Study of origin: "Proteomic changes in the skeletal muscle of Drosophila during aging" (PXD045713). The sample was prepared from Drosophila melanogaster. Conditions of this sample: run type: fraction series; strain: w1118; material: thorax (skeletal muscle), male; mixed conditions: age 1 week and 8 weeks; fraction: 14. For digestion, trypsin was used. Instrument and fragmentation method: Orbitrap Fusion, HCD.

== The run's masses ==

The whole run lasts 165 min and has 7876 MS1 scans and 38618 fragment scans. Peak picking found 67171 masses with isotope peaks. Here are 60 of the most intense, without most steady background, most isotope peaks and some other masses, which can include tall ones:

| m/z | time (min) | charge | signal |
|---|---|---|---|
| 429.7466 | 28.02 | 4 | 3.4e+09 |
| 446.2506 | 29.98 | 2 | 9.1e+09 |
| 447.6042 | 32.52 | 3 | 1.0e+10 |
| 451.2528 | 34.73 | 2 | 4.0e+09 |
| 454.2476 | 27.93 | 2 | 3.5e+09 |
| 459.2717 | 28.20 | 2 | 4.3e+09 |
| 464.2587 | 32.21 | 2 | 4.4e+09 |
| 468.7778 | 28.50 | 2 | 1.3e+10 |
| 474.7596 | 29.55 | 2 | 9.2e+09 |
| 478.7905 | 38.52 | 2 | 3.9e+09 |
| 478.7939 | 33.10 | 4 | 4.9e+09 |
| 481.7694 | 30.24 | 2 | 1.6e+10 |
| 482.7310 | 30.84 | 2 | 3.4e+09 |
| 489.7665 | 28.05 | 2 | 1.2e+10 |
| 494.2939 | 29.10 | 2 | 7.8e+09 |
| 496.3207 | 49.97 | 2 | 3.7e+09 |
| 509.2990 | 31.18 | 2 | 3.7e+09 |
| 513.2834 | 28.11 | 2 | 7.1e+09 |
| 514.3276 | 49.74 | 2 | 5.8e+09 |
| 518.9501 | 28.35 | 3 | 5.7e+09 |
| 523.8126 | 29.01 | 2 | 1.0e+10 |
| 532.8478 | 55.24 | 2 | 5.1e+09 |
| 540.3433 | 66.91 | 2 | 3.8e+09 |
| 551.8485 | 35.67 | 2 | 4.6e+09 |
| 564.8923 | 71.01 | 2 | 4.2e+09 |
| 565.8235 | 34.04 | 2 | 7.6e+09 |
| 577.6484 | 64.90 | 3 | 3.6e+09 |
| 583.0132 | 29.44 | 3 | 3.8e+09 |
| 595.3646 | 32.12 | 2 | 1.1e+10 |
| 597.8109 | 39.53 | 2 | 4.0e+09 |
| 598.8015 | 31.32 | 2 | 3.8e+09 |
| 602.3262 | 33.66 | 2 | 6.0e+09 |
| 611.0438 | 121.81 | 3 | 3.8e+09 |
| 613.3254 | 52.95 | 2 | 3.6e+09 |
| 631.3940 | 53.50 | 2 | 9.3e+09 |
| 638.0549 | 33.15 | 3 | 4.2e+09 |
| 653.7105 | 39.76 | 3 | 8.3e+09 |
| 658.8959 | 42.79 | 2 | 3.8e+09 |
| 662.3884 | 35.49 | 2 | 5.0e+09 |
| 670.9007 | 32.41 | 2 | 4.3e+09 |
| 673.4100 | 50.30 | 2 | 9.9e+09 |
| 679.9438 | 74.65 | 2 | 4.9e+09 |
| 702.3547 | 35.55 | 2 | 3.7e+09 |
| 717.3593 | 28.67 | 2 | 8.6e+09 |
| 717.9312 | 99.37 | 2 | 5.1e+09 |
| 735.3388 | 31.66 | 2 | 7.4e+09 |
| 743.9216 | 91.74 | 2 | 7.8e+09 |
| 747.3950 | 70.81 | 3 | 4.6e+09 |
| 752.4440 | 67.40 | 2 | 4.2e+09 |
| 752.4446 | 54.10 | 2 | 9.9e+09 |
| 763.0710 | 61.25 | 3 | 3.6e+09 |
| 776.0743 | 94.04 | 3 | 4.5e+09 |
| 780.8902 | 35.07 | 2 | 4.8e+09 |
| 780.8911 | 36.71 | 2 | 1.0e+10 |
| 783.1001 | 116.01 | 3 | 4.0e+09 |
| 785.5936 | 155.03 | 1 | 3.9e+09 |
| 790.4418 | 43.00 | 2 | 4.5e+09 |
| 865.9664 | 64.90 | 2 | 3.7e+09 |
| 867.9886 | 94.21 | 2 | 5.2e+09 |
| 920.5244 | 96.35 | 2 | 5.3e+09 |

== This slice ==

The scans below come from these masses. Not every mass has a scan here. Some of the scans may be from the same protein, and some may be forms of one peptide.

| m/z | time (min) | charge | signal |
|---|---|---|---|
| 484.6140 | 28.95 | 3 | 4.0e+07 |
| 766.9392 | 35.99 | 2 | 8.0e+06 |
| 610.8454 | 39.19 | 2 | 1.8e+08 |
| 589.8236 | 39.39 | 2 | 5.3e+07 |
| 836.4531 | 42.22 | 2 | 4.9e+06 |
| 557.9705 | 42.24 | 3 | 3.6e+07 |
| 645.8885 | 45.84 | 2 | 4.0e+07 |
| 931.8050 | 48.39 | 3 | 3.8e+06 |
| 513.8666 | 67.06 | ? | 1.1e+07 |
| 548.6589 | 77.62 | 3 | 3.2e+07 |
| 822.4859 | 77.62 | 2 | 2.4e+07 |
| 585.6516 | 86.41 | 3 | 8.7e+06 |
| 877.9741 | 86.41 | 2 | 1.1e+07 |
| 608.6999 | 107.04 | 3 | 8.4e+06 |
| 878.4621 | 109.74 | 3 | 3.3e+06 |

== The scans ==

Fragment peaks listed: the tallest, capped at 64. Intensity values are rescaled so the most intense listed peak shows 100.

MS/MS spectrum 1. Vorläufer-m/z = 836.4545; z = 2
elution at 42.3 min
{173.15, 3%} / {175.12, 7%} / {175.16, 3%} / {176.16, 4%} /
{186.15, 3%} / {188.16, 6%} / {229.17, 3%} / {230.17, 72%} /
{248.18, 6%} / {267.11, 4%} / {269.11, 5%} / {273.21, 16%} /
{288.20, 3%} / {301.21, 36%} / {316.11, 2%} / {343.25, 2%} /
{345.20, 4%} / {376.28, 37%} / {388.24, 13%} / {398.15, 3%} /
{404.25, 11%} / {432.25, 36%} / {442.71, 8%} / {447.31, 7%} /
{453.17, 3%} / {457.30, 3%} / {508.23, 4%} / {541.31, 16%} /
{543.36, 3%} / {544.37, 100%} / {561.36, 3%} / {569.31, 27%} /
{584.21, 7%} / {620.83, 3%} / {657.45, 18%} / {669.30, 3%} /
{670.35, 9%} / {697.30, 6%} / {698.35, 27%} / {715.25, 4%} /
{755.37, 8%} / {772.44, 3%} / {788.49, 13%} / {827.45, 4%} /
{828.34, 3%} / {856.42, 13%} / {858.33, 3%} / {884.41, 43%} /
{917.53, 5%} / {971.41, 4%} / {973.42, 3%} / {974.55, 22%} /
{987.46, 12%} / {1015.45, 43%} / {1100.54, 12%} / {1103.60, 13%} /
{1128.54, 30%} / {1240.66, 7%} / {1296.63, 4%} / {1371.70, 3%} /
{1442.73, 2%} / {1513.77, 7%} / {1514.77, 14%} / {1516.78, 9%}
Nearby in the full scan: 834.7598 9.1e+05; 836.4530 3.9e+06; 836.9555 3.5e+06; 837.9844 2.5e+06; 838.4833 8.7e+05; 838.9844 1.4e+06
Hits: {"(tmt)-AMHEGEMLPAK(tmt)": 0.99}
Source protein: IP19903p (CG3884-RB, C6SV36)
Ion assignments:
{173.15, 3%} (none) / {175.12, 7%} (none) / {175.16, 3%} (none) / {176.16, 4%} (none) /
{186.15, 3%} (none) / {188.16, 6%} (none) / {229.17, 3%} (none) / {230.17, 72%} (whole tag) /
{248.18, 6%} (none) / {267.11, 4%} (internal HE) / {269.11, 5%} (internal MH) / {273.21, 16%} (a1) /
{288.20, 3%} (none) / {301.21, 36%} (b1) / {316.11, 2%} (internal EGE) / {343.25, 2%} (none) /
{345.20, 4%} (none) / {376.28, 37%} (y1) / {388.24, 13%} (none) / {398.15, 3%} (internal MHE) /
{404.25, 11%} (a2) / {432.25, 36%} (b2) / {442.71, 8%} (b6++) / {447.31, 7%} (y2) /
{453.17, 3%} (internal HEGE) / {457.30, 3%} (none) / {508.23, 4%} (b7++) / {541.31, 16%} (a3) /
{543.36, 3%} (none) / {544.37, 100%} (y3) / {561.36, 3%} (none) / {569.31, 27%} (b3) /
{584.21, 7%} (none) / {620.83, 3%} (y9++) / {657.45, 18%} (y4) / {669.30, 3%} (none) /
{670.35, 9%} (a4) / {697.30, 6%} (none) / {698.35, 27%} (b4) / {715.25, 4%} (none) /
{755.37, 8%} (b5) / {772.44, 3%} (none) / {788.49, 13%} (y5) / {827.45, 4%} (precursor-H2O++) /
{828.34, 3%} (none) / {856.42, 13%} (a6) / {858.33, 3%} (none) / {884.41, 43%} (b6) /
{917.53, 5%} (y6) / {971.41, 4%} (none) / {973.42, 3%} (none) / {974.55, 22%} (y7) /
{987.46, 12%} (a7) / {1015.45, 43%} (b7) / {1100.54, 12%} (a8) / {1103.60, 13%} (y8) /
{1128.54, 30%} (b8) / {1240.66, 7%} (y9) / {1296.63, 4%} (b10) / {1371.70, 3%} (y10) /
{1442.73, 2%} (none) / {1513.77, 7%} (none) / {1514.77, 14%} (none) / {1516.78, 9%} (none)

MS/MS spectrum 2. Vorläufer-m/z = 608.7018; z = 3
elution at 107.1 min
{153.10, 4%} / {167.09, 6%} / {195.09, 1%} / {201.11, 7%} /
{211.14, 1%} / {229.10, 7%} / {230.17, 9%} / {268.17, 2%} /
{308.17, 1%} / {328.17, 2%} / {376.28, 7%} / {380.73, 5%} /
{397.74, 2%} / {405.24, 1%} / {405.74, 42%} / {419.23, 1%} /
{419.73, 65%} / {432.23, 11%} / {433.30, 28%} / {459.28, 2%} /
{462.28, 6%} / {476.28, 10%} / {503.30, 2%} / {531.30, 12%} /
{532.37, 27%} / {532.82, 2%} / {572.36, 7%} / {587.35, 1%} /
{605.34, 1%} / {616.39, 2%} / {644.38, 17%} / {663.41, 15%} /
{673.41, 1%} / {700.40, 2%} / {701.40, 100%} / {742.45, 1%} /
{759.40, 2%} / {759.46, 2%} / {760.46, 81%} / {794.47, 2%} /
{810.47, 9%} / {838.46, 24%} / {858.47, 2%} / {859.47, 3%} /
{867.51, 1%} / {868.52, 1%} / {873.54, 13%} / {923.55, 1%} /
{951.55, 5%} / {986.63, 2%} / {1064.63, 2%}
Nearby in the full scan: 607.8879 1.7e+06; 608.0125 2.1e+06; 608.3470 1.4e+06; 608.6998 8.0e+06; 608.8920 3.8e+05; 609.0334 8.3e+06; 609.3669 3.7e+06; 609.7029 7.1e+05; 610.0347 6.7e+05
Hits: {"(tmt)-SDVLGHILPMVGK(tmt)": 0.99}
Source protein: phosphatidate phosphatase (Lpin, Q8SXP0)
Ion assignments:
{153.10, 4%} (none) / {167.09, 6%} (internal GH-CO) / {195.09, 1%} (internal GH) / {201.11, 7%} (internal PM-CO) /
{211.14, 1%} (internal LP) / {229.10, 7%} (internal PM) / {230.17, 9%} (whole tag) / {268.17, 2%} (none) /
{308.17, 1%} (internal LGH) / {328.17, 2%} (internal PMV) / {376.28, 7%} (y1) / {380.73, 5%} (y5++) /
{397.74, 2%} (none) / {405.24, 1%} (none) / {405.74, 42%} (none) / {419.23, 1%} (none) /
{419.73, 65%} (b6++) / {432.23, 11%} (b2) / {433.30, 28%} (y2) / {459.28, 2%} (none) /
{462.28, 6%} (none) / {476.28, 10%} (b7++) / {503.30, 2%} (a3) / {531.30, 12%} (b3) /
{532.37, 27%} (y3) / {532.82, 2%} (b8++) / {572.36, 7%} (none) / {587.35, 1%} (none) /
{605.34, 1%} (none) / {616.39, 2%} (a4) / {644.38, 17%} (b4) / {663.41, 15%} (y4) /
{673.41, 1%} (a5) / {700.40, 2%} (none) / {701.40, 100%} (b5) / {742.45, 1%} (none) /
{759.40, 2%} (none) / {759.46, 2%} (none) / {760.46, 81%} (y5) / {794.47, 2%} (none) /
{810.47, 9%} (a6) / {838.46, 24%} (b6) / {858.47, 2%} (none) / {859.47, 3%} (none) /
{867.51, 1%} (none) / {868.52, 1%} (none) / {873.54, 13%} (y6) / {923.55, 1%} (a7) /
{951.55, 5%} (b7) / {986.63, 2%} (y7) / {1064.63, 2%} (b8)

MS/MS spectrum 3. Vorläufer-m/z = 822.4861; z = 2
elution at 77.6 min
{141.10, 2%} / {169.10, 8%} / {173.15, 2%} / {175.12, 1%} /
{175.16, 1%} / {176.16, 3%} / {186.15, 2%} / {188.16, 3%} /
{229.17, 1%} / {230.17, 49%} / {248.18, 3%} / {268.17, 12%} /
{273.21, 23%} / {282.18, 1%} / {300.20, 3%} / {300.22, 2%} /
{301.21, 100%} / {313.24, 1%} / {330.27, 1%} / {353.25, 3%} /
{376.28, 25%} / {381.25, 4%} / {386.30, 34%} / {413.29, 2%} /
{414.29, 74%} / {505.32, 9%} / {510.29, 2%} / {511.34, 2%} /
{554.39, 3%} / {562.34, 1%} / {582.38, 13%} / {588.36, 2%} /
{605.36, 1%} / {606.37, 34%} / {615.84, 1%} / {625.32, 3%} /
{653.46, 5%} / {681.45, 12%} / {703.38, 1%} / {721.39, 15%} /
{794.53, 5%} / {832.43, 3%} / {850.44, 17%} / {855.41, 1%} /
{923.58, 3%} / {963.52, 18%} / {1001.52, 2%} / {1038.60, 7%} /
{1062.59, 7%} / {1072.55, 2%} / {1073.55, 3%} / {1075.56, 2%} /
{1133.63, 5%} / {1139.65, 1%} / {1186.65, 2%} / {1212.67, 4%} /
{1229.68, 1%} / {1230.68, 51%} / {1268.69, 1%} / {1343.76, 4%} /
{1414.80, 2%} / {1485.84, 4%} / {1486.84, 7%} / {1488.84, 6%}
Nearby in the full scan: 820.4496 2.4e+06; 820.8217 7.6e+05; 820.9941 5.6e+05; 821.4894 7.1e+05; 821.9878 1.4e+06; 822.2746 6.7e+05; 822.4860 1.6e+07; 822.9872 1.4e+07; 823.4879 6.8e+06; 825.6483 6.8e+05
Hits: {"(tmt)-AIPAVIEDTEK(tmt)": 0.99}
Source protein: phosphatidate phosphatase (Lpin, Q8SXP0)
Ion assignments:
{141.10, 2%} (internal PA-CO) / {169.10, 8%} (internal PA) / {173.15, 2%} (none) / {175.12, 1%} (none) /
{175.16, 1%} (none) / {176.16, 3%} (none) / {186.15, 2%} (none) / {188.16, 3%} (none) /
{229.17, 1%} (none) / {230.17, 49%} (whole tag) / {248.18, 3%} (none) / {268.17, 12%} (internal PAV) /
{273.21, 23%} (a1) / {282.18, 1%} (internal IPA) / {300.20, 3%} (none) / {300.22, 2%} (none) /
{301.21, 100%} (b1) / {313.24, 1%} (none) / {330.27, 1%} (none) / {353.25, 3%} (none) /
{376.28, 25%} (y1) / {381.25, 4%} (internal IPAV) / {386.30, 34%} (a2) / {413.29, 2%} (none) /
{414.29, 74%} (b2) / {505.32, 9%} (y2) / {510.29, 2%} (internal PAVIE) / {511.34, 2%} (b3) /
{554.39, 3%} (a4) / {562.34, 1%} (none) / {582.38, 13%} (b4) / {588.36, 2%} (y3-H2O) /
{605.36, 1%} (none) / {606.37, 34%} (y3) / {615.84, 1%} (y9++) / {625.32, 3%} (internal PAVIED) /
{653.46, 5%} (a5) / {681.45, 12%} (b5) / {703.38, 1%} (y4-H2O) / {721.39, 15%} (y4) /
{794.53, 5%} (b6) / {832.43, 3%} (y5-H2O) / {850.44, 17%} (y5) / {855.41, 1%} (none) /
{923.58, 3%} (b7) / {963.52, 18%} (y6) / {1001.52, 2%} (none) / {1038.60, 7%} (b8) /
{1062.59, 7%} (y7) / {1072.55, 2%} (none) / {1073.55, 3%} (none) / {1075.56, 2%} (none) /
{1133.63, 5%} (y8) / {1139.65, 1%} (b9) / {1186.65, 2%} (none) / {1212.67, 4%} (y9-H2O) /
{1229.68, 1%} (none) / {1230.68, 51%} (y9) / {1268.69, 1%} (b10) / {1343.76, 4%} (y10) /
{1414.80, 2%} (none) / {1485.84, 4%} (none) / {1486.84, 7%} (none) / {1488.84, 6%} (none)

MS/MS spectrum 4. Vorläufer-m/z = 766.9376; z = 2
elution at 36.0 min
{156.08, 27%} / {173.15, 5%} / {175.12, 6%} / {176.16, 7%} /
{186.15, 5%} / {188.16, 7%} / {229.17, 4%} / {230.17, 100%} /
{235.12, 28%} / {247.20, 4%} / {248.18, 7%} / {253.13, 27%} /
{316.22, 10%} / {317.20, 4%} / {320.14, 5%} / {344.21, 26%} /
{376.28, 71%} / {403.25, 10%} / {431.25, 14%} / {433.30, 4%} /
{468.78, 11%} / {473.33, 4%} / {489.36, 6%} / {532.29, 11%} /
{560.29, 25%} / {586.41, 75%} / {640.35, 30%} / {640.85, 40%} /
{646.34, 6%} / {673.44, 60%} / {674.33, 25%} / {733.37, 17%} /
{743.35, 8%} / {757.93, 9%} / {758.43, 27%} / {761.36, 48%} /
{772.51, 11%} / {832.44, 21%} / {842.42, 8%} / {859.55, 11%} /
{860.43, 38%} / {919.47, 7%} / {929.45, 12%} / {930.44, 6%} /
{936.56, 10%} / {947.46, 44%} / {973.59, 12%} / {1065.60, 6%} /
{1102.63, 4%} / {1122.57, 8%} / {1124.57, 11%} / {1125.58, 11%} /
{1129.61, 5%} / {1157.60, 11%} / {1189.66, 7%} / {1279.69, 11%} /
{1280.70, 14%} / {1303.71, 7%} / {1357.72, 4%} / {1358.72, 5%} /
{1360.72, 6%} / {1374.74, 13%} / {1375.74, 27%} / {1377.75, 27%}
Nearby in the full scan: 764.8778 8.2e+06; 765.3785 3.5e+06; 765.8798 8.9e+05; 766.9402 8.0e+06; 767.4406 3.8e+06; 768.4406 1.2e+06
Hits: {"(tmt)-NSENSVSPIK(tmt)": 0.99}
Source protein: Autophagy-related protein 13 homolog (Atg13, Q9VHR6)
Ion assignments:
{156.08, 27%} (none) / {173.15, 5%} (none) / {175.12, 6%} (none) / {176.16, 7%} (none) /
{186.15, 5%} (none) / {188.16, 7%} (none) / {229.17, 4%} (none) / {230.17, 100%} (whole tag) /
{235.12, 28%} (none) / {247.20, 4%} (none) / {248.18, 7%} (none) / {253.13, 27%} (none) /
{316.22, 10%} (a1) / {317.20, 4%} (none) / {320.14, 5%} (none) / {344.21, 26%} (b1) /
{376.28, 71%} (y1) / {403.25, 10%} (a2) / {431.25, 14%} (b2) / {433.30, 4%} (none) /
{468.78, 11%} (none) / {473.33, 4%} (none) / {489.36, 6%} (y2) / {532.29, 11%} (a3) /
{560.29, 25%} (b3) / {586.41, 75%} (y3) / {640.35, 30%} (none) / {640.85, 40%} (none) /
{646.34, 6%} (a4) / {673.44, 60%} (y4) / {674.33, 25%} (b4) / {733.37, 17%} (a5) /
{743.35, 8%} (b5-H2O) / {757.93, 9%} (precursor-H2O++) / {758.43, 27%} (precursor-NH3++) / {761.36, 48%} (b5) /
{772.51, 11%} (y5) / {832.44, 21%} (a6) / {842.42, 8%} (b6-H2O) / {859.55, 11%} (y6) /
{860.43, 38%} (b6) / {919.47, 7%} (a7) / {929.45, 12%} (b7-H2O) / {930.44, 6%} (b7-NH3) /
{936.56, 10%} (none) / {947.46, 44%} (b7) / {973.59, 12%} (y7) / {1065.60, 6%} (none) /
{1102.63, 4%} (y8) / {1122.57, 8%} (none) / {1124.57, 11%} (none) / {1125.58, 11%} (none) /
{1129.61, 5%} (a9) / {1157.60, 11%} (b9) / {1189.66, 7%} (y9) / {1279.69, 11%} (none) /
{1280.70, 14%} (none) / {1303.71, 7%} (none) / {1357.72, 4%} (none) / {1358.72, 5%} (none) /
{1360.72, 6%} (none) / {1374.74, 13%} (none) / {1375.74, 27%} (none) / {1377.75, 27%} (none)

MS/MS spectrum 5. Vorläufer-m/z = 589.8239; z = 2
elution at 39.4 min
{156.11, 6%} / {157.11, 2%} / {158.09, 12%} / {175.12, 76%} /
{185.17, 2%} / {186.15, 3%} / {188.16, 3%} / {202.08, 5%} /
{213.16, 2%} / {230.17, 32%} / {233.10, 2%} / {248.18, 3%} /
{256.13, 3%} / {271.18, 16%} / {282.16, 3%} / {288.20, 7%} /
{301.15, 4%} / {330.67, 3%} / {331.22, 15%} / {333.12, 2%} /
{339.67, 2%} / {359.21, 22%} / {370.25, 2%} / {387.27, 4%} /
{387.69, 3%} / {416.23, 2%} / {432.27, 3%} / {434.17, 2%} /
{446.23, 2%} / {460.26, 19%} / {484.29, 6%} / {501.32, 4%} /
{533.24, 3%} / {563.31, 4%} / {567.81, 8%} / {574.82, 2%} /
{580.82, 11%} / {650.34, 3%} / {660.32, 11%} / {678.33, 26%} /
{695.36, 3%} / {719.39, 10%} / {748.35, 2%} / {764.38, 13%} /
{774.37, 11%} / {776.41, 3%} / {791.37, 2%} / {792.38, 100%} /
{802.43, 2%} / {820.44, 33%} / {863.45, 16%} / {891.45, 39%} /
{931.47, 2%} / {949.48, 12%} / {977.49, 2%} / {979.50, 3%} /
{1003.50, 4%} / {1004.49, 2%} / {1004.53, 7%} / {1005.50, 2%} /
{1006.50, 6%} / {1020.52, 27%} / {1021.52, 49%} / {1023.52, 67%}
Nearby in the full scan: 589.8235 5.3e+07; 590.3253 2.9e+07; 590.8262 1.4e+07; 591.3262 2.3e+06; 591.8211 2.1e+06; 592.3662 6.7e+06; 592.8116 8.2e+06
Hits: {"(tmt)-ETMSNVLR": 0.99}
Source protein: alpha-glucosidase (Mal-A5, Q5U124)
Ion assignments:
{156.11, 6%} (none) / {157.11, 2%} (y1-H2O) / {158.09, 12%} (y1-NH3) / {175.12, 76%} (y1) /
{185.17, 2%} (internal VL-CO) / {186.15, 3%} (none) / {188.16, 3%} (none) / {202.08, 5%} (internal SN) /
{213.16, 2%} (internal VL) / {230.17, 32%} (whole tag) / {233.10, 2%} (internal TM) / {248.18, 3%} (none) /
{256.13, 3%} (none) / {271.18, 16%} (y2-NH3) / {282.16, 3%} (none) / {288.20, 7%} (y2) /
{301.15, 4%} (internal SNV) / {330.67, 3%} (none) / {331.22, 15%} (a1) / {333.12, 2%} (internal MSN) /
{339.67, 2%} (none) / {359.21, 22%} (b1) / {370.25, 2%} (y3-NH3) / {387.27, 4%} (y3) /
{387.69, 3%} (none) / {416.23, 2%} (none) / {432.27, 3%} (a2) / {434.17, 2%} (internal TMSN) /
{446.23, 2%} (none) / {460.26, 19%} (b2) / {484.29, 6%} (y4-NH3) / {501.32, 4%} (y4) /
{533.24, 3%} (none) / {563.31, 4%} (a3) / {567.81, 8%} (none) / {574.82, 2%} (none) /
{580.82, 11%} (precursor-H2O++) / {650.34, 3%} (a4) / {660.32, 11%} (b4-H2O) / {678.33, 26%} (b4) /
{695.36, 3%} (none) / {719.39, 10%} (y6) / {748.35, 2%} (none) / {764.38, 13%} (a5) /
{774.37, 11%} (b5-H2O) / {776.41, 3%} (none) / {791.37, 2%} (none) / {792.38, 100%} (b5) /
{802.43, 2%} (y7-H2O) / {820.44, 33%} (y7) / {863.45, 16%} (a6) / {891.45, 39%} (b6) /
{931.47, 2%} (none) / {949.48, 12%} (none) / {977.49, 2%} (none) / {979.50, 3%} (none) /
{1003.50, 4%} (none) / {1004.49, 2%} (none) / {1004.53, 7%} (b7) / {1005.50, 2%} (none) /
{1006.50, 6%} (none) / {1020.52, 27%} (none) / {1021.52, 49%} (none) / {1023.52, 67%} (none)

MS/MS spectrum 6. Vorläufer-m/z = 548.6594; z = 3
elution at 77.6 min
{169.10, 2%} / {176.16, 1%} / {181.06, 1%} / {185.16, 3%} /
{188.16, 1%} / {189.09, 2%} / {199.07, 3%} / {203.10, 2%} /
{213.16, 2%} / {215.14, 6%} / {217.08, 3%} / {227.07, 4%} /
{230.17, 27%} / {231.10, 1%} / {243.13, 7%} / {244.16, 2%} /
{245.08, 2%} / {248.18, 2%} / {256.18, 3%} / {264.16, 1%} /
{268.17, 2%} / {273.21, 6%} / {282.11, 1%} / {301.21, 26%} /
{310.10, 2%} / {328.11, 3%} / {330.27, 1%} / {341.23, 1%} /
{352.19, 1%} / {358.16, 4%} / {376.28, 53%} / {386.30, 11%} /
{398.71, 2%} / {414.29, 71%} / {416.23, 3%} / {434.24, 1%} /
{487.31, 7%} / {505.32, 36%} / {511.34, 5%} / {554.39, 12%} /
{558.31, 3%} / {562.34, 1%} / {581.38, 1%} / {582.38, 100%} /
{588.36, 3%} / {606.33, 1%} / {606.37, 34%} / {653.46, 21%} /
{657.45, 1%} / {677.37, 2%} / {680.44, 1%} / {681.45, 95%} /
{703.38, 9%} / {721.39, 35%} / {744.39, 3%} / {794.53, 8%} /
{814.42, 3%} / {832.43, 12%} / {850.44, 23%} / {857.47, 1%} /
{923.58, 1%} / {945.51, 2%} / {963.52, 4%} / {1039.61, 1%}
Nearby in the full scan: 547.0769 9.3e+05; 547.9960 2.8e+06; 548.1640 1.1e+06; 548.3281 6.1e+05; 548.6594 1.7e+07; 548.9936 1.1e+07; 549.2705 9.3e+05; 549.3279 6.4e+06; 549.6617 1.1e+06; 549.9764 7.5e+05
Same neutral mass as scan 3, at another charge and at about the same time. Shared peaks include scan 3's b6, b7, y1, y2, y3, y4, y5 and y6.
Hits: {"(tmt)-AIPAVIEDTEK(tmt)": 0.99}
Source protein: phosphatidate phosphatase (Lpin, Q8SXP0)
Ion assignments:
{169.10, 2%} (internal PA) / {176.16, 1%} (none) / {181.06, 1%} (none) / {185.16, 3%} (internal VI-CO) /
{188.16, 1%} (none) / {189.09, 2%} (internal DT-CO) / {199.07, 3%} (internal DT-H2O) / {203.10, 2%} (internal TE-CO) /
{213.16, 2%} (internal VI) / {215.14, 6%} (internal IE-CO) / {217.08, 3%} (internal DT) / {227.07, 4%} (internal ED-H2O) /
{230.17, 27%} (whole tag) / {231.10, 1%} (internal TE) / {243.13, 7%} (internal IE) / {244.16, 2%} (y2-H2O++) /
{245.08, 2%} (internal ED) / {248.18, 2%} (none) / {256.18, 3%} (none) / {264.16, 1%} (none) /
{268.17, 2%} (internal PAV) / {273.21, 6%} (a1) / {282.11, 1%} (none) / {301.21, 26%} (b1) /
{310.10, 2%} (none) / {328.11, 3%} (none) / {330.27, 1%} (none) / {341.23, 1%} (none) /
{352.19, 1%} (y4-H2O++) / {358.16, 4%} (internal IED) / {376.28, 53%} (y1) / {386.30, 11%} (a2) /
{398.71, 2%} (none) / {414.29, 71%} (b2) / {416.23, 3%} (none) / {434.24, 1%} (none) /
{487.31, 7%} (y2-H2O) / {505.32, 36%} (y2) / {511.34, 5%} (b3) / {554.39, 12%} (a4) /
{558.31, 3%} (y8-H2O++) / {562.34, 1%} (none) / {581.38, 1%} (none) / {582.38, 100%} (b4) /
{588.36, 3%} (y3-H2O) / {606.33, 1%} (none) / {606.37, 34%} (y3) / {653.46, 21%} (a5) /
{657.45, 1%} (none) / {677.37, 2%} (none) / {680.44, 1%} (none) / {681.45, 95%} (b5) /
{703.38, 9%} (y4-H2O) / {721.39, 35%} (y4) / {744.39, 3%} (none) / {794.53, 8%} (b6) /
{814.42, 3%} (none) / {832.43, 12%} (y5-H2O) / {850.44, 23%} (y5) / {857.47, 1%} (none) /
{923.58, 1%} (b7) / {945.51, 2%} (y6-H2O) / {963.52, 4%} (y6) / {1039.61, 1%} (none)

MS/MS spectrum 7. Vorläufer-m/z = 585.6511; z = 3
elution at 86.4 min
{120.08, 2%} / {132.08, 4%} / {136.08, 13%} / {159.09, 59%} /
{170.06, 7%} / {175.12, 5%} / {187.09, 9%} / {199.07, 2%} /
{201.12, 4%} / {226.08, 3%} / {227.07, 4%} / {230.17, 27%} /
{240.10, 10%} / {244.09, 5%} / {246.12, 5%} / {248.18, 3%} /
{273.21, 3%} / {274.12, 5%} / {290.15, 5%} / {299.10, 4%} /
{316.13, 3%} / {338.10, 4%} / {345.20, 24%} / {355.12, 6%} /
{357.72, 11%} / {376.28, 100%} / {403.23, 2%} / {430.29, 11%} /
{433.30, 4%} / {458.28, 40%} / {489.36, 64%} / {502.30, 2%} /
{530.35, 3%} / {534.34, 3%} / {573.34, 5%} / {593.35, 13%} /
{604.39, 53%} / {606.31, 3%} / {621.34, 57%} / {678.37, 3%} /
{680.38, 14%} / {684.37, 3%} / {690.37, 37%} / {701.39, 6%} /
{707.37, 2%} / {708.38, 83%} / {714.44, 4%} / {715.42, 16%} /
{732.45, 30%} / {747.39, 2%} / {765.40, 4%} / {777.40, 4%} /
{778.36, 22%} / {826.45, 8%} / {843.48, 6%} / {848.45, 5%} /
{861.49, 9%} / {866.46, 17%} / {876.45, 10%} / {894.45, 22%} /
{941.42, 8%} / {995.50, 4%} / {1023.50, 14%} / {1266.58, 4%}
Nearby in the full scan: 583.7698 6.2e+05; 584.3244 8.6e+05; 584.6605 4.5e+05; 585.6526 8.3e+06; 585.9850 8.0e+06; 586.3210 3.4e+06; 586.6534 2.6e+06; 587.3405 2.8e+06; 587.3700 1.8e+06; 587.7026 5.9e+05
Hits: {"(tmt)-DLYSWEQDIK(tmt)": 0.99}
Source protein: RNA polymerase II-associated protein 3 (spag, Q86PC1)
Ion assignments:
{120.08, 2%} (none) / {132.08, 4%} (none) / {136.08, 13%} (imm. Y) / {159.09, 59%} (imm. W) /
{170.06, 7%} (none) / {175.12, 5%} (none) / {187.09, 9%} (none) / {199.07, 2%} (none) /
{201.12, 4%} (none) / {226.08, 3%} (none) / {227.07, 4%} (none) / {230.17, 27%} (whole tag) /
{240.10, 10%} (none) / {244.09, 5%} (internal QD) / {246.12, 5%} (internal SW-CO) / {248.18, 3%} (none) /
{273.21, 3%} (none) / {274.12, 5%} (internal SW) / {290.15, 5%} (none) / {299.10, 4%} (none) /
{316.13, 3%} (internal WE) / {338.10, 4%} (none) / {345.20, 24%} (b1) / {355.12, 6%} (none) /
{357.72, 11%} (y4-H2O++) / {376.28, 100%} (y1) / {403.23, 2%} (none) / {430.29, 11%} (a2) /
{433.30, 4%} (none) / {458.28, 40%} (b2) / {489.36, 64%} (y2) / {502.30, 2%} (none) /
{530.35, 3%} (none) / {534.34, 3%} (none) / {573.34, 5%} (none) / {593.35, 13%} (a3) /
{604.39, 53%} (y3) / {606.31, 3%} (none) / {621.34, 57%} (b3) / {678.37, 3%} (none) /
{680.38, 14%} (a4) / {684.37, 3%} (none) / {690.37, 37%} (b4-H2O) / {701.39, 6%} (none) /
{707.37, 2%} (none) / {708.38, 83%} (b4) / {714.44, 4%} (y4-H2O) / {715.42, 16%} (y4-NH3) /
{732.45, 30%} (y4) / {747.39, 2%} (none) / {765.40, 4%} (none) / {777.40, 4%} (none) /
{778.36, 22%} (none) / {826.45, 8%} (none) / {843.48, 6%} (y5-H2O) / {848.45, 5%} (none) /
{861.49, 9%} (y5) / {866.46, 17%} (a5) / {876.45, 10%} (b5-H2O) / {894.45, 22%} (b5) /
{941.42, 8%} (none) / {995.50, 4%} (a6) / {1023.50, 14%} (b6) / {1266.58, 4%} (b8)

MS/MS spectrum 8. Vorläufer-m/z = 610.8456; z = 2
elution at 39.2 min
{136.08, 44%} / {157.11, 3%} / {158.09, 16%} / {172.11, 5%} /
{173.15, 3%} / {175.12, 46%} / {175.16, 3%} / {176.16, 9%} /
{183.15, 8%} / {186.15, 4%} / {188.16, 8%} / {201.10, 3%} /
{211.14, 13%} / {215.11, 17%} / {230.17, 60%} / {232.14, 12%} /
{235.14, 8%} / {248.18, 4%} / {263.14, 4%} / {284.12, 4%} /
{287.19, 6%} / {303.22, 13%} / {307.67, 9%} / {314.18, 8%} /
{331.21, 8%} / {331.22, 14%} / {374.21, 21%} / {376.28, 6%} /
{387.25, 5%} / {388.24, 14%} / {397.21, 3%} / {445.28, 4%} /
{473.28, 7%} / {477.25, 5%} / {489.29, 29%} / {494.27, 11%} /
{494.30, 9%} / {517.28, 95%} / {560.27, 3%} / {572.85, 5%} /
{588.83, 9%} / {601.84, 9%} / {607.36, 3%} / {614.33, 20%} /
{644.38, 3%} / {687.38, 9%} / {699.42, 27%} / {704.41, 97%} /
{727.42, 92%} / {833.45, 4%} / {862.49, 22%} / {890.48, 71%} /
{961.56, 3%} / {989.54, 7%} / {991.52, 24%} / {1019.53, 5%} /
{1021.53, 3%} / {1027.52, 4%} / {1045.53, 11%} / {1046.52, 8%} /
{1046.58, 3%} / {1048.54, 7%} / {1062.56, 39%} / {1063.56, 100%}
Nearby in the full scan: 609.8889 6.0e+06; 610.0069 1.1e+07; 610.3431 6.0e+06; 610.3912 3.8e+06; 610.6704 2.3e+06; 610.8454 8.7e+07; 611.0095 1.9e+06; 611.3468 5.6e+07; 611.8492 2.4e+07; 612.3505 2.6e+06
Hits: {"(tmt)-TGEPLYVGR": 0.99}
Source protein: IP19903p (CG3884-RB, C6SV36)
Ion assignments:
{136.08, 44%} (imm. Y) / {157.11, 3%} (y1-H2O) / {158.09, 16%} (y1-NH3) / {172.11, 5%} (none) /
{173.15, 3%} (none) / {175.12, 46%} (y1) / {175.16, 3%} (none) / {176.16, 9%} (none) /
{183.15, 8%} (internal PL-CO) / {186.15, 4%} (none) / {188.16, 8%} (none) / {201.10, 3%} (none) /
{211.14, 13%} (internal PL) / {215.11, 17%} (y2-NH3) / {230.17, 60%} (whole tag) / {232.14, 12%} (y2) /
{235.14, 8%} (internal YV-CO) / {248.18, 4%} (none) / {263.14, 4%} (internal YV) / {284.12, 4%} (internal GEP) /
{287.19, 6%} (none) / {303.22, 13%} (a1) / {307.67, 9%} (none) / {314.18, 8%} (y3-NH3) /
{331.21, 8%} (y3) / {331.22, 14%} (b1) / {374.21, 21%} (internal PLY) / {376.28, 6%} (none) /
{387.25, 5%} (none) / {388.24, 14%} (b2) / {397.21, 3%} (internal GEPL) / {445.28, 4%} (none) /
{473.28, 7%} (internal PLYV) / {477.25, 5%} (y4-NH3) / {489.29, 29%} (a3) / {494.27, 11%} (y4) /
{494.30, 9%} (none) / {517.28, 95%} (b3) / {560.27, 3%} (none) / {572.85, 5%} (none) /
{588.83, 9%} (none) / {601.84, 9%} (precursor-H2O++) / {607.36, 3%} (y5) / {614.33, 20%} (b4) /
{644.38, 3%} (none) / {687.38, 9%} (y6-NH3) / {699.42, 27%} (a5) / {704.41, 97%} (y6) /
{727.42, 92%} (b5) / {833.45, 4%} (y7) / {862.49, 22%} (a6) / {890.48, 71%} (b6) /
{961.56, 3%} (a7) / {989.54, 7%} (b7) / {991.52, 24%} (none) / {1019.53, 5%} (none) /
{1021.53, 3%} (none) / {1027.52, 4%} (none) / {1045.53, 11%} (none) / {1046.52, 8%} (none) /
{1046.58, 3%} (b8) / {1048.54, 7%} (none) / {1062.56, 39%} (none) / {1063.56, 100%} (none)

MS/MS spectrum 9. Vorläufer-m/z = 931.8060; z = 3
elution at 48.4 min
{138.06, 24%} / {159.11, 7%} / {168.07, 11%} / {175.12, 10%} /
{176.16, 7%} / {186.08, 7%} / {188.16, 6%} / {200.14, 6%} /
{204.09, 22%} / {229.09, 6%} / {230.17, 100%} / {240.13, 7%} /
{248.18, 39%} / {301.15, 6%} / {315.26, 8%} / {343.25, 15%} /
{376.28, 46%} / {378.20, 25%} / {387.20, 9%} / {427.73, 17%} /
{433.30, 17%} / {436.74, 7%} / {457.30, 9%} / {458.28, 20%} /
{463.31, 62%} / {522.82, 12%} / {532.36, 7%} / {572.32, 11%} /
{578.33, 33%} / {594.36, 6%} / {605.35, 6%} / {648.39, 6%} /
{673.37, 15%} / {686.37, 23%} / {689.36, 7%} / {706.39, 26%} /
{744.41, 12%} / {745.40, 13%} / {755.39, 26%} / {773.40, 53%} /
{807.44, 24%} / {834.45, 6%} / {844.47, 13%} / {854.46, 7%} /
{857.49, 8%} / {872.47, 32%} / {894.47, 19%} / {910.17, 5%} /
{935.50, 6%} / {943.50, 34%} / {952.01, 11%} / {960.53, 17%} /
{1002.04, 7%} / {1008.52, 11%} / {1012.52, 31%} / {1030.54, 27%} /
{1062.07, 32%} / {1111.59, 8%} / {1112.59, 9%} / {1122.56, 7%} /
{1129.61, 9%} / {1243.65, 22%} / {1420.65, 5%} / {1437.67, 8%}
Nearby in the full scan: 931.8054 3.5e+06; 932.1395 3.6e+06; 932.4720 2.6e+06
Hits: {"(tmt)-LDNNSVASVNISNNNNSTQDSK(tmt)": 0.99}
Source protein: Autophagy-related protein 13 homolog (Atg13, Q9VHR6)
Ion assignments:
{138.06, 24%} (none) / {159.11, 7%} (none) / {168.07, 11%} (none) / {175.12, 10%} (none) /
{176.16, 7%} (none) / {186.08, 7%} (none) / {188.16, 6%} (none) / {200.14, 6%} (none) /
{204.09, 22%} (none) / {229.09, 6%} (internal NN) / {230.17, 100%} (whole tag) / {240.13, 7%} (none) /
{248.18, 39%} (none) / {301.15, 6%} (internal NSV) / {315.26, 8%} (a1) / {343.25, 15%} (b1) /
{376.28, 46%} (y1) / {378.20, 25%} (none) / {387.20, 9%} (none) / {427.73, 17%} (none) /
{433.30, 17%} (none) / {436.74, 7%} (none) / {457.30, 9%} (none) / {458.28, 20%} (b2) /
{463.31, 62%} (y2) / {522.82, 12%} (none) / {532.36, 7%} (none) / {572.32, 11%} (b3) /
{578.33, 33%} (y3) / {594.36, 6%} (none) / {605.35, 6%} (none) / {648.39, 6%} (none) /
{673.37, 15%} (none) / {686.37, 23%} (b4) / {689.36, 7%} (y4-NH3) / {706.39, 26%} (y4) /
{744.41, 12%} (none) / {745.40, 13%} (a5) / {755.39, 26%} (b5-H2O) / {773.40, 53%} (b5) /
{807.44, 24%} (y5) / {834.45, 6%} (none) / {844.47, 13%} (a6) / {854.46, 7%} (b6-H2O) /
{857.49, 8%} (none) / {872.47, 32%} (b6) / {894.47, 19%} (y6) / {910.17, 5%} (none) /
{935.50, 6%} (none) / {943.50, 34%} (b7) / {952.01, 11%} (none) / {960.53, 17%} (none) /
{1002.04, 7%} (none) / {1008.52, 11%} (y7) / {1012.52, 31%} (b8-H2O) / {1030.54, 27%} (b8) /
{1062.07, 32%} (none) / {1111.59, 8%} (b9-H2O) / {1112.59, 9%} (b9-H2O isotope) / {1122.56, 7%} (y8) /
{1129.61, 9%} (b9) / {1243.65, 22%} (b10) / {1420.65, 5%} (y11-NH3) / {1437.67, 8%} (y11)

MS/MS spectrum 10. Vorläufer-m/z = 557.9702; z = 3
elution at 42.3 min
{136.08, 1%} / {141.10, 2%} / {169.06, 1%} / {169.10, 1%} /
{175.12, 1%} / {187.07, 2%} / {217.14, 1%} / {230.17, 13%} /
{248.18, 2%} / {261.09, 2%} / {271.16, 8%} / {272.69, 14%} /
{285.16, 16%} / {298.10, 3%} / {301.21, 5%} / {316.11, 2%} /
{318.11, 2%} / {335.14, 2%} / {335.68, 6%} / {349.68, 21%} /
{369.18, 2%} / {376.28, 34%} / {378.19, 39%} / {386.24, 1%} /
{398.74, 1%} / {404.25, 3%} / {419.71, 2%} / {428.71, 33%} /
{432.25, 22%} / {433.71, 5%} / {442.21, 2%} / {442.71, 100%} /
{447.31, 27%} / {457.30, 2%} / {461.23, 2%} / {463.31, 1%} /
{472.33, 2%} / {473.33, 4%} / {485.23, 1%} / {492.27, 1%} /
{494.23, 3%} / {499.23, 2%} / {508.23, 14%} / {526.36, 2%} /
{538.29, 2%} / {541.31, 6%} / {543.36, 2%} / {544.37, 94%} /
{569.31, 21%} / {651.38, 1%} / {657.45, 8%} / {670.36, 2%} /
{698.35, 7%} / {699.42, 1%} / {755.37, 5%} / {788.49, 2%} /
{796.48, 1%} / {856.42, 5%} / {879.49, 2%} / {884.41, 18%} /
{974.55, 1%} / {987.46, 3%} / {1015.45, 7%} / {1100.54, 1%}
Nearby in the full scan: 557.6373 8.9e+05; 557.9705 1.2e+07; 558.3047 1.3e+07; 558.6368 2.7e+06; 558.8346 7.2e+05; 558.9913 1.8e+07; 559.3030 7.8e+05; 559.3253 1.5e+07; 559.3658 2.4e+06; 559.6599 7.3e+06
The same neutral mass as scan 1, at another charge and at about the same time. The peaks in common include scan 1's b7, b7++, y1, y2, y3, y4, y5 and y7.
Hits: {"(tmt)-AMHEGEMLPAK(tmt)": 0.99}
Source protein: IP19903p (CG3884-RB, C6SV36)
Ion assignments:
{136.08, 1%} (none) / {141.10, 2%} (internal PA-CO) / {169.06, 1%} (internal EG-H2O) / {169.10, 1%} (internal PA) /
{175.12, 1%} (none) / {187.07, 2%} (internal EG) / {217.14, 1%} (none) / {230.17, 13%} (whole tag) /
{248.18, 2%} (none) / {261.09, 2%} (internal EM) / {271.16, 8%} (none) / {272.69, 14%} (y3++) /
{285.16, 16%} (b3++) / {298.10, 3%} (internal EGE-H2O) / {301.21, 5%} (b1) / {316.11, 2%} (internal EGE) /
{318.11, 2%} (internal GEM) / {335.14, 2%} (none) / {335.68, 6%} (none) / {349.68, 21%} (b4++) /
{369.18, 2%} (b5-H2O++) / {376.28, 34%} (y1) / {378.19, 39%} (b5++) / {386.24, 1%} (y5-NH3++) /
{398.74, 1%} (none) / {404.25, 3%} (a2) / {419.71, 2%} (none) / {428.71, 33%} (none) /
{432.25, 22%} (b2) / {433.71, 5%} (b6-H2O++) / {442.21, 2%} (none) / {442.71, 100%} (b6++) /
{447.31, 27%} (y2) / {457.30, 2%} (none) / {461.23, 2%} (none) / {463.31, 1%} (none) /
{472.33, 2%} (none) / {473.33, 4%} (none) / {485.23, 1%} (none) / {492.27, 1%} (none) /
{494.23, 3%} (none) / {499.23, 2%} (b7-H2O++) / {508.23, 14%} (b7++) / {526.36, 2%} (y3-H2O) /
{538.29, 2%} (none) / {541.31, 6%} (a3) / {543.36, 2%} (none) / {544.37, 94%} (y3) /
{569.31, 21%} (b3) / {651.38, 1%} (none) / {657.45, 8%} (y4) / {670.36, 2%} (a4) /
{698.35, 7%} (b4) / {699.42, 1%} (none) / {755.37, 5%} (b5) / {788.49, 2%} (y5) /
{796.48, 1%} (none) / {856.42, 5%} (a6) / {879.49, 2%} (none) / {884.41, 18%} (b6) /
{974.55, 1%} (y7) / {987.46, 3%} (a7) / {1015.45, 7%} (b7) / {1100.54, 1%} (none)

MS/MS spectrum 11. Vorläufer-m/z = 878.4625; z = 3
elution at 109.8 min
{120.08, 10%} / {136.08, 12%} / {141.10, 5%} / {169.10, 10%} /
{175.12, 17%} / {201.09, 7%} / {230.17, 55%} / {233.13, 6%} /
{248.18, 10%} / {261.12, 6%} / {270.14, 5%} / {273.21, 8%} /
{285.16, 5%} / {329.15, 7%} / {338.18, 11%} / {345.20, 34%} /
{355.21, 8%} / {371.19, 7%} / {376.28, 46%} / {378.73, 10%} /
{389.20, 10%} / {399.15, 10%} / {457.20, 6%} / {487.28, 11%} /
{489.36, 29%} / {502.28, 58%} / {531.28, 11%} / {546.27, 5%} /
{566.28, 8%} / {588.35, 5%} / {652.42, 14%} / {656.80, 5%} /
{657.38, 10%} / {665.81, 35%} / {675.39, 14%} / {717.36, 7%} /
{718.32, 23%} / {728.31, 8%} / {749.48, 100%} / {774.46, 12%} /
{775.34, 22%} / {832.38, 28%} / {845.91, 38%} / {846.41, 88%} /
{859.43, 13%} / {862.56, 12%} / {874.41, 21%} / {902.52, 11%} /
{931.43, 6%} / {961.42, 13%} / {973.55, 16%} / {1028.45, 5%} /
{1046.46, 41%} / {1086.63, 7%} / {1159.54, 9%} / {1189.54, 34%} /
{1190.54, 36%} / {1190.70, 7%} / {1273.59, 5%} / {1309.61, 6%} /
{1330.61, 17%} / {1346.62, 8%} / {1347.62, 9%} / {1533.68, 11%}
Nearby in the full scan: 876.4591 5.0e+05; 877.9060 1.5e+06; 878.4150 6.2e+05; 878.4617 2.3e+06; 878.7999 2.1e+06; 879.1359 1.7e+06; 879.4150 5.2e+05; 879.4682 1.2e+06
Hits: {"(tmt)-DSNGDGVGDLNGIAEQLPYLK(tmt)": 0.99}
Source protein: alpha-glucosidase (Mal-A5, Q5U124)
Ion assignments:
{120.08, 10%} (none) / {136.08, 12%} (imm. Y) / {141.10, 5%} (none) / {169.10, 10%} (none) /
{175.12, 17%} (none) / {201.09, 7%} (none) / {230.17, 55%} (whole tag) / {233.13, 6%} (none) /
{248.18, 10%} (none) / {261.12, 6%} (none) / {270.14, 5%} (none) / {273.21, 8%} (none) /
{285.16, 5%} (internal LNG) / {329.15, 7%} (internal AEQ) / {338.18, 11%} (none) / {345.20, 34%} (b1) /
{355.21, 8%} (none) / {371.19, 7%} (internal EQL) / {376.28, 46%} (y1) / {378.73, 10%} (none) /
{389.20, 10%} (none) / {399.15, 10%} (none) / {457.20, 6%} (none) / {487.28, 11%} (none) /
{489.36, 29%} (y2) / {502.28, 58%} (none) / {531.28, 11%} (none) / {546.27, 5%} (b3) /
{566.28, 8%} (none) / {588.35, 5%} (none) / {652.42, 14%} (y3) / {656.80, 5%} (none) /
{657.38, 10%} (none) / {665.81, 35%} (none) / {675.39, 14%} (none) / {717.36, 7%} (none) /
{718.32, 23%} (b5) / {728.31, 8%} (none) / {749.48, 100%} (y4) / {774.46, 12%} (none) /
{775.34, 22%} (b6) / {832.38, 28%} (none) / {845.91, 38%} (none) / {846.41, 88%} (none) /
{859.43, 13%} (none) / {862.56, 12%} (y5) / {874.41, 21%} (b7) / {902.52, 11%} (none) /
{931.43, 6%} (b8) / {961.42, 13%} (none) / {973.55, 16%} (none) / {1028.45, 5%} (b9-H2O) /
{1046.46, 41%} (b9) / {1086.63, 7%} (none) / {1159.54, 9%} (b10) / {1189.54, 34%} (none) /
{1190.54, 36%} (none) / {1190.70, 7%} (y8) / {1273.59, 5%} (b11) / {1309.61, 6%} (none) /
{1330.61, 17%} (b12) / {1346.62, 8%} (none) / {1347.62, 9%} (none) / {1533.68, 11%} (none)

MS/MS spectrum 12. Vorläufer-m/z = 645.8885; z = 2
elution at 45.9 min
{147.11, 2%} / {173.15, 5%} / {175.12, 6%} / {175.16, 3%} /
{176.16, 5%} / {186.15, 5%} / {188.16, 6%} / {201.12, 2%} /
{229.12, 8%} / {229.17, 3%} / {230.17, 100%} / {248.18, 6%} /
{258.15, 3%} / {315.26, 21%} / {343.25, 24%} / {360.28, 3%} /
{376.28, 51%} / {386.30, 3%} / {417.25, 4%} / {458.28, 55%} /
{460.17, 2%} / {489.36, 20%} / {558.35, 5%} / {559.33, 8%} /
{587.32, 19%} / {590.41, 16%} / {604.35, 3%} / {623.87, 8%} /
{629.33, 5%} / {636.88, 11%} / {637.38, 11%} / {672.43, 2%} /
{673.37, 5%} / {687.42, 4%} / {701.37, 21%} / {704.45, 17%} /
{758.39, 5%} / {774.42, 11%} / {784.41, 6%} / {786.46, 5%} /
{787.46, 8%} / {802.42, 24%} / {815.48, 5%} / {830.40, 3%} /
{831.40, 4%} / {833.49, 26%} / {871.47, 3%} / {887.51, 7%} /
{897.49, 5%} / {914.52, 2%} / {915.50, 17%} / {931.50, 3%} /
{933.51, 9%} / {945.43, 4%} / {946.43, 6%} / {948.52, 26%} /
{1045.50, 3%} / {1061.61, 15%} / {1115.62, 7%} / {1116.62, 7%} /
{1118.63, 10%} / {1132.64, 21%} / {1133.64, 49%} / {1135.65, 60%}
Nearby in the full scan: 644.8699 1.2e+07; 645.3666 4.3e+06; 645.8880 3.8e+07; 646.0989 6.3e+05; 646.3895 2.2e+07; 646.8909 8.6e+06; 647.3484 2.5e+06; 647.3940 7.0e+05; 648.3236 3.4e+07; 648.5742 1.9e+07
Hits: {"(tmt)-LDENTLK(tmt)": 0.99}
Source protein: IP11270p (Q29QS5)
Ion assignments:
{147.11, 2%} (none) / {173.15, 5%} (none) / {175.12, 6%} (none) / {175.16, 3%} (none) /
{176.16, 5%} (none) / {186.15, 5%} (none) / {188.16, 6%} (none) / {201.12, 2%} (none) /
{229.12, 8%} (none) / {229.17, 3%} (none) / {230.17, 100%} (whole tag) / {248.18, 6%} (none) /
{258.15, 3%} (none) / {315.26, 21%} (a1) / {343.25, 24%} (b1) / {360.28, 3%} (none) /
{376.28, 51%} (y1) / {386.30, 3%} (none) / {417.25, 4%} (y5++) / {458.28, 55%} (b2) /
{460.17, 2%} (internal DENT) / {489.36, 20%} (y2) / {558.35, 5%} (none) / {559.33, 8%} (a3) /
{587.32, 19%} (b3) / {590.41, 16%} (y3) / {604.35, 3%} (none) / {623.87, 8%} (none) /
{629.33, 5%} (none) / {636.88, 11%} (precursor-H2O++) / {637.38, 11%} (precursor-NH3++) / {672.43, 2%} (none) /
{673.37, 5%} (a4) / {687.42, 4%} (y4-NH3) / {701.37, 21%} (b4) / {704.45, 17%} (y4) /
{758.39, 5%} (none) / {774.42, 11%} (a5) / {784.41, 6%} (b5-H2O) / {786.46, 5%} (none) /
{787.46, 8%} (none) / {802.42, 24%} (b5) / {815.48, 5%} (y5-H2O) / {830.40, 3%} (none) /
{831.40, 4%} (none) / {833.49, 26%} (y5) / {871.47, 3%} (none) / {887.51, 7%} (a6) /
{897.49, 5%} (b6-H2O) / {914.52, 2%} (none) / {915.50, 17%} (b6) / {931.50, 3%} (y6-NH3) /
{933.51, 9%} (none) / {945.43, 4%} (none) / {946.43, 6%} (none) / {948.52, 26%} (y6) /
{1045.50, 3%} (none) / {1061.61, 15%} (none) / {1115.62, 7%} (none) / {1116.62, 7%} (none) /
{1118.63, 10%} (none) / {1132.64, 21%} (none) / {1133.64, 49%} (none) / {1135.65, 60%} (none)

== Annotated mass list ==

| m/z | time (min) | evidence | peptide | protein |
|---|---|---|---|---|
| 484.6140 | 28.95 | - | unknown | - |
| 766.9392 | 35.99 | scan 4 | (tmt)-NSENSVSPIK(tmt) | Atg13 |
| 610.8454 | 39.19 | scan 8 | (tmt)-TGEPLYVGR | IP19903p (C6SV36) |
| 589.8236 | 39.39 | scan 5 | (tmt)-ETMSNVLR | Mal-A5 |
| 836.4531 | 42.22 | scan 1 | (tmt)-AMHEGEMLPAK(tmt) | IP19903p (C6SV36) |
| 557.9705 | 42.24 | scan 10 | (tmt)-AMHEGEMLPAK(tmt) | IP19903p (C6SV36) |
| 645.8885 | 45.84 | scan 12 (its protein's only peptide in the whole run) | (tmt)-LDENTLK(tmt) | IP11270p (Q29QS5) (rests on one peptide) |
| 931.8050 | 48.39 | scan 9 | (tmt)-LDNNSVASVNISNNNNSTQDSK(tmt) | Atg13 |
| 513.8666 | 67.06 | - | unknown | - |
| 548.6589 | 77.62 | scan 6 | (tmt)-AIPAVIEDTEK(tmt) | Lpin |
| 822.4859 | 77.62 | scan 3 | (tmt)-AIPAVIEDTEK(tmt) | Lpin |
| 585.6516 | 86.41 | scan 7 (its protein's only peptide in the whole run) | (tmt)-DLYSWEQDIK(tmt) | spag (rests on one peptide) |
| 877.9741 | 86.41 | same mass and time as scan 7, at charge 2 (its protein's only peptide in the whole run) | (tmt)-DLYSWEQDIK(tmt) | spag (rests on one peptide) |
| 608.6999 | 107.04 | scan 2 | (tmt)-SDVLGHILPMVGK(tmt) | Lpin |
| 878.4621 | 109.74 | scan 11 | (tmt)-DSNGDGVGDLNGIAEQLPYLK(tmt) | Mal-A5 |

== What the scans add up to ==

- Scans 1, 8 and 10: 2 peptides of IP19903p (CG3884-RB, C6SV36). These scans cover residues 108-116 and 189-199 of its 297 residues.
- Scans 2, 3 and 6: 2 peptides of phosphatidate phosphatase (Lpin, Q8SXP0). These scans cover residues 237-247 and 820-832 of its 1089 residues.
- Scans 4 and 9: 2 peptides of Autophagy-related protein 13 homolog (Atg13, Q9VHR6). These scans cover residues 321-342 and 362-371 of its 523 residues.
- Scans 5 and 11: 2 peptides of alpha-glucosidase (Mal-A5, Q5U124). These scans cover residues 60-80 and 221-228 of its 630 residues.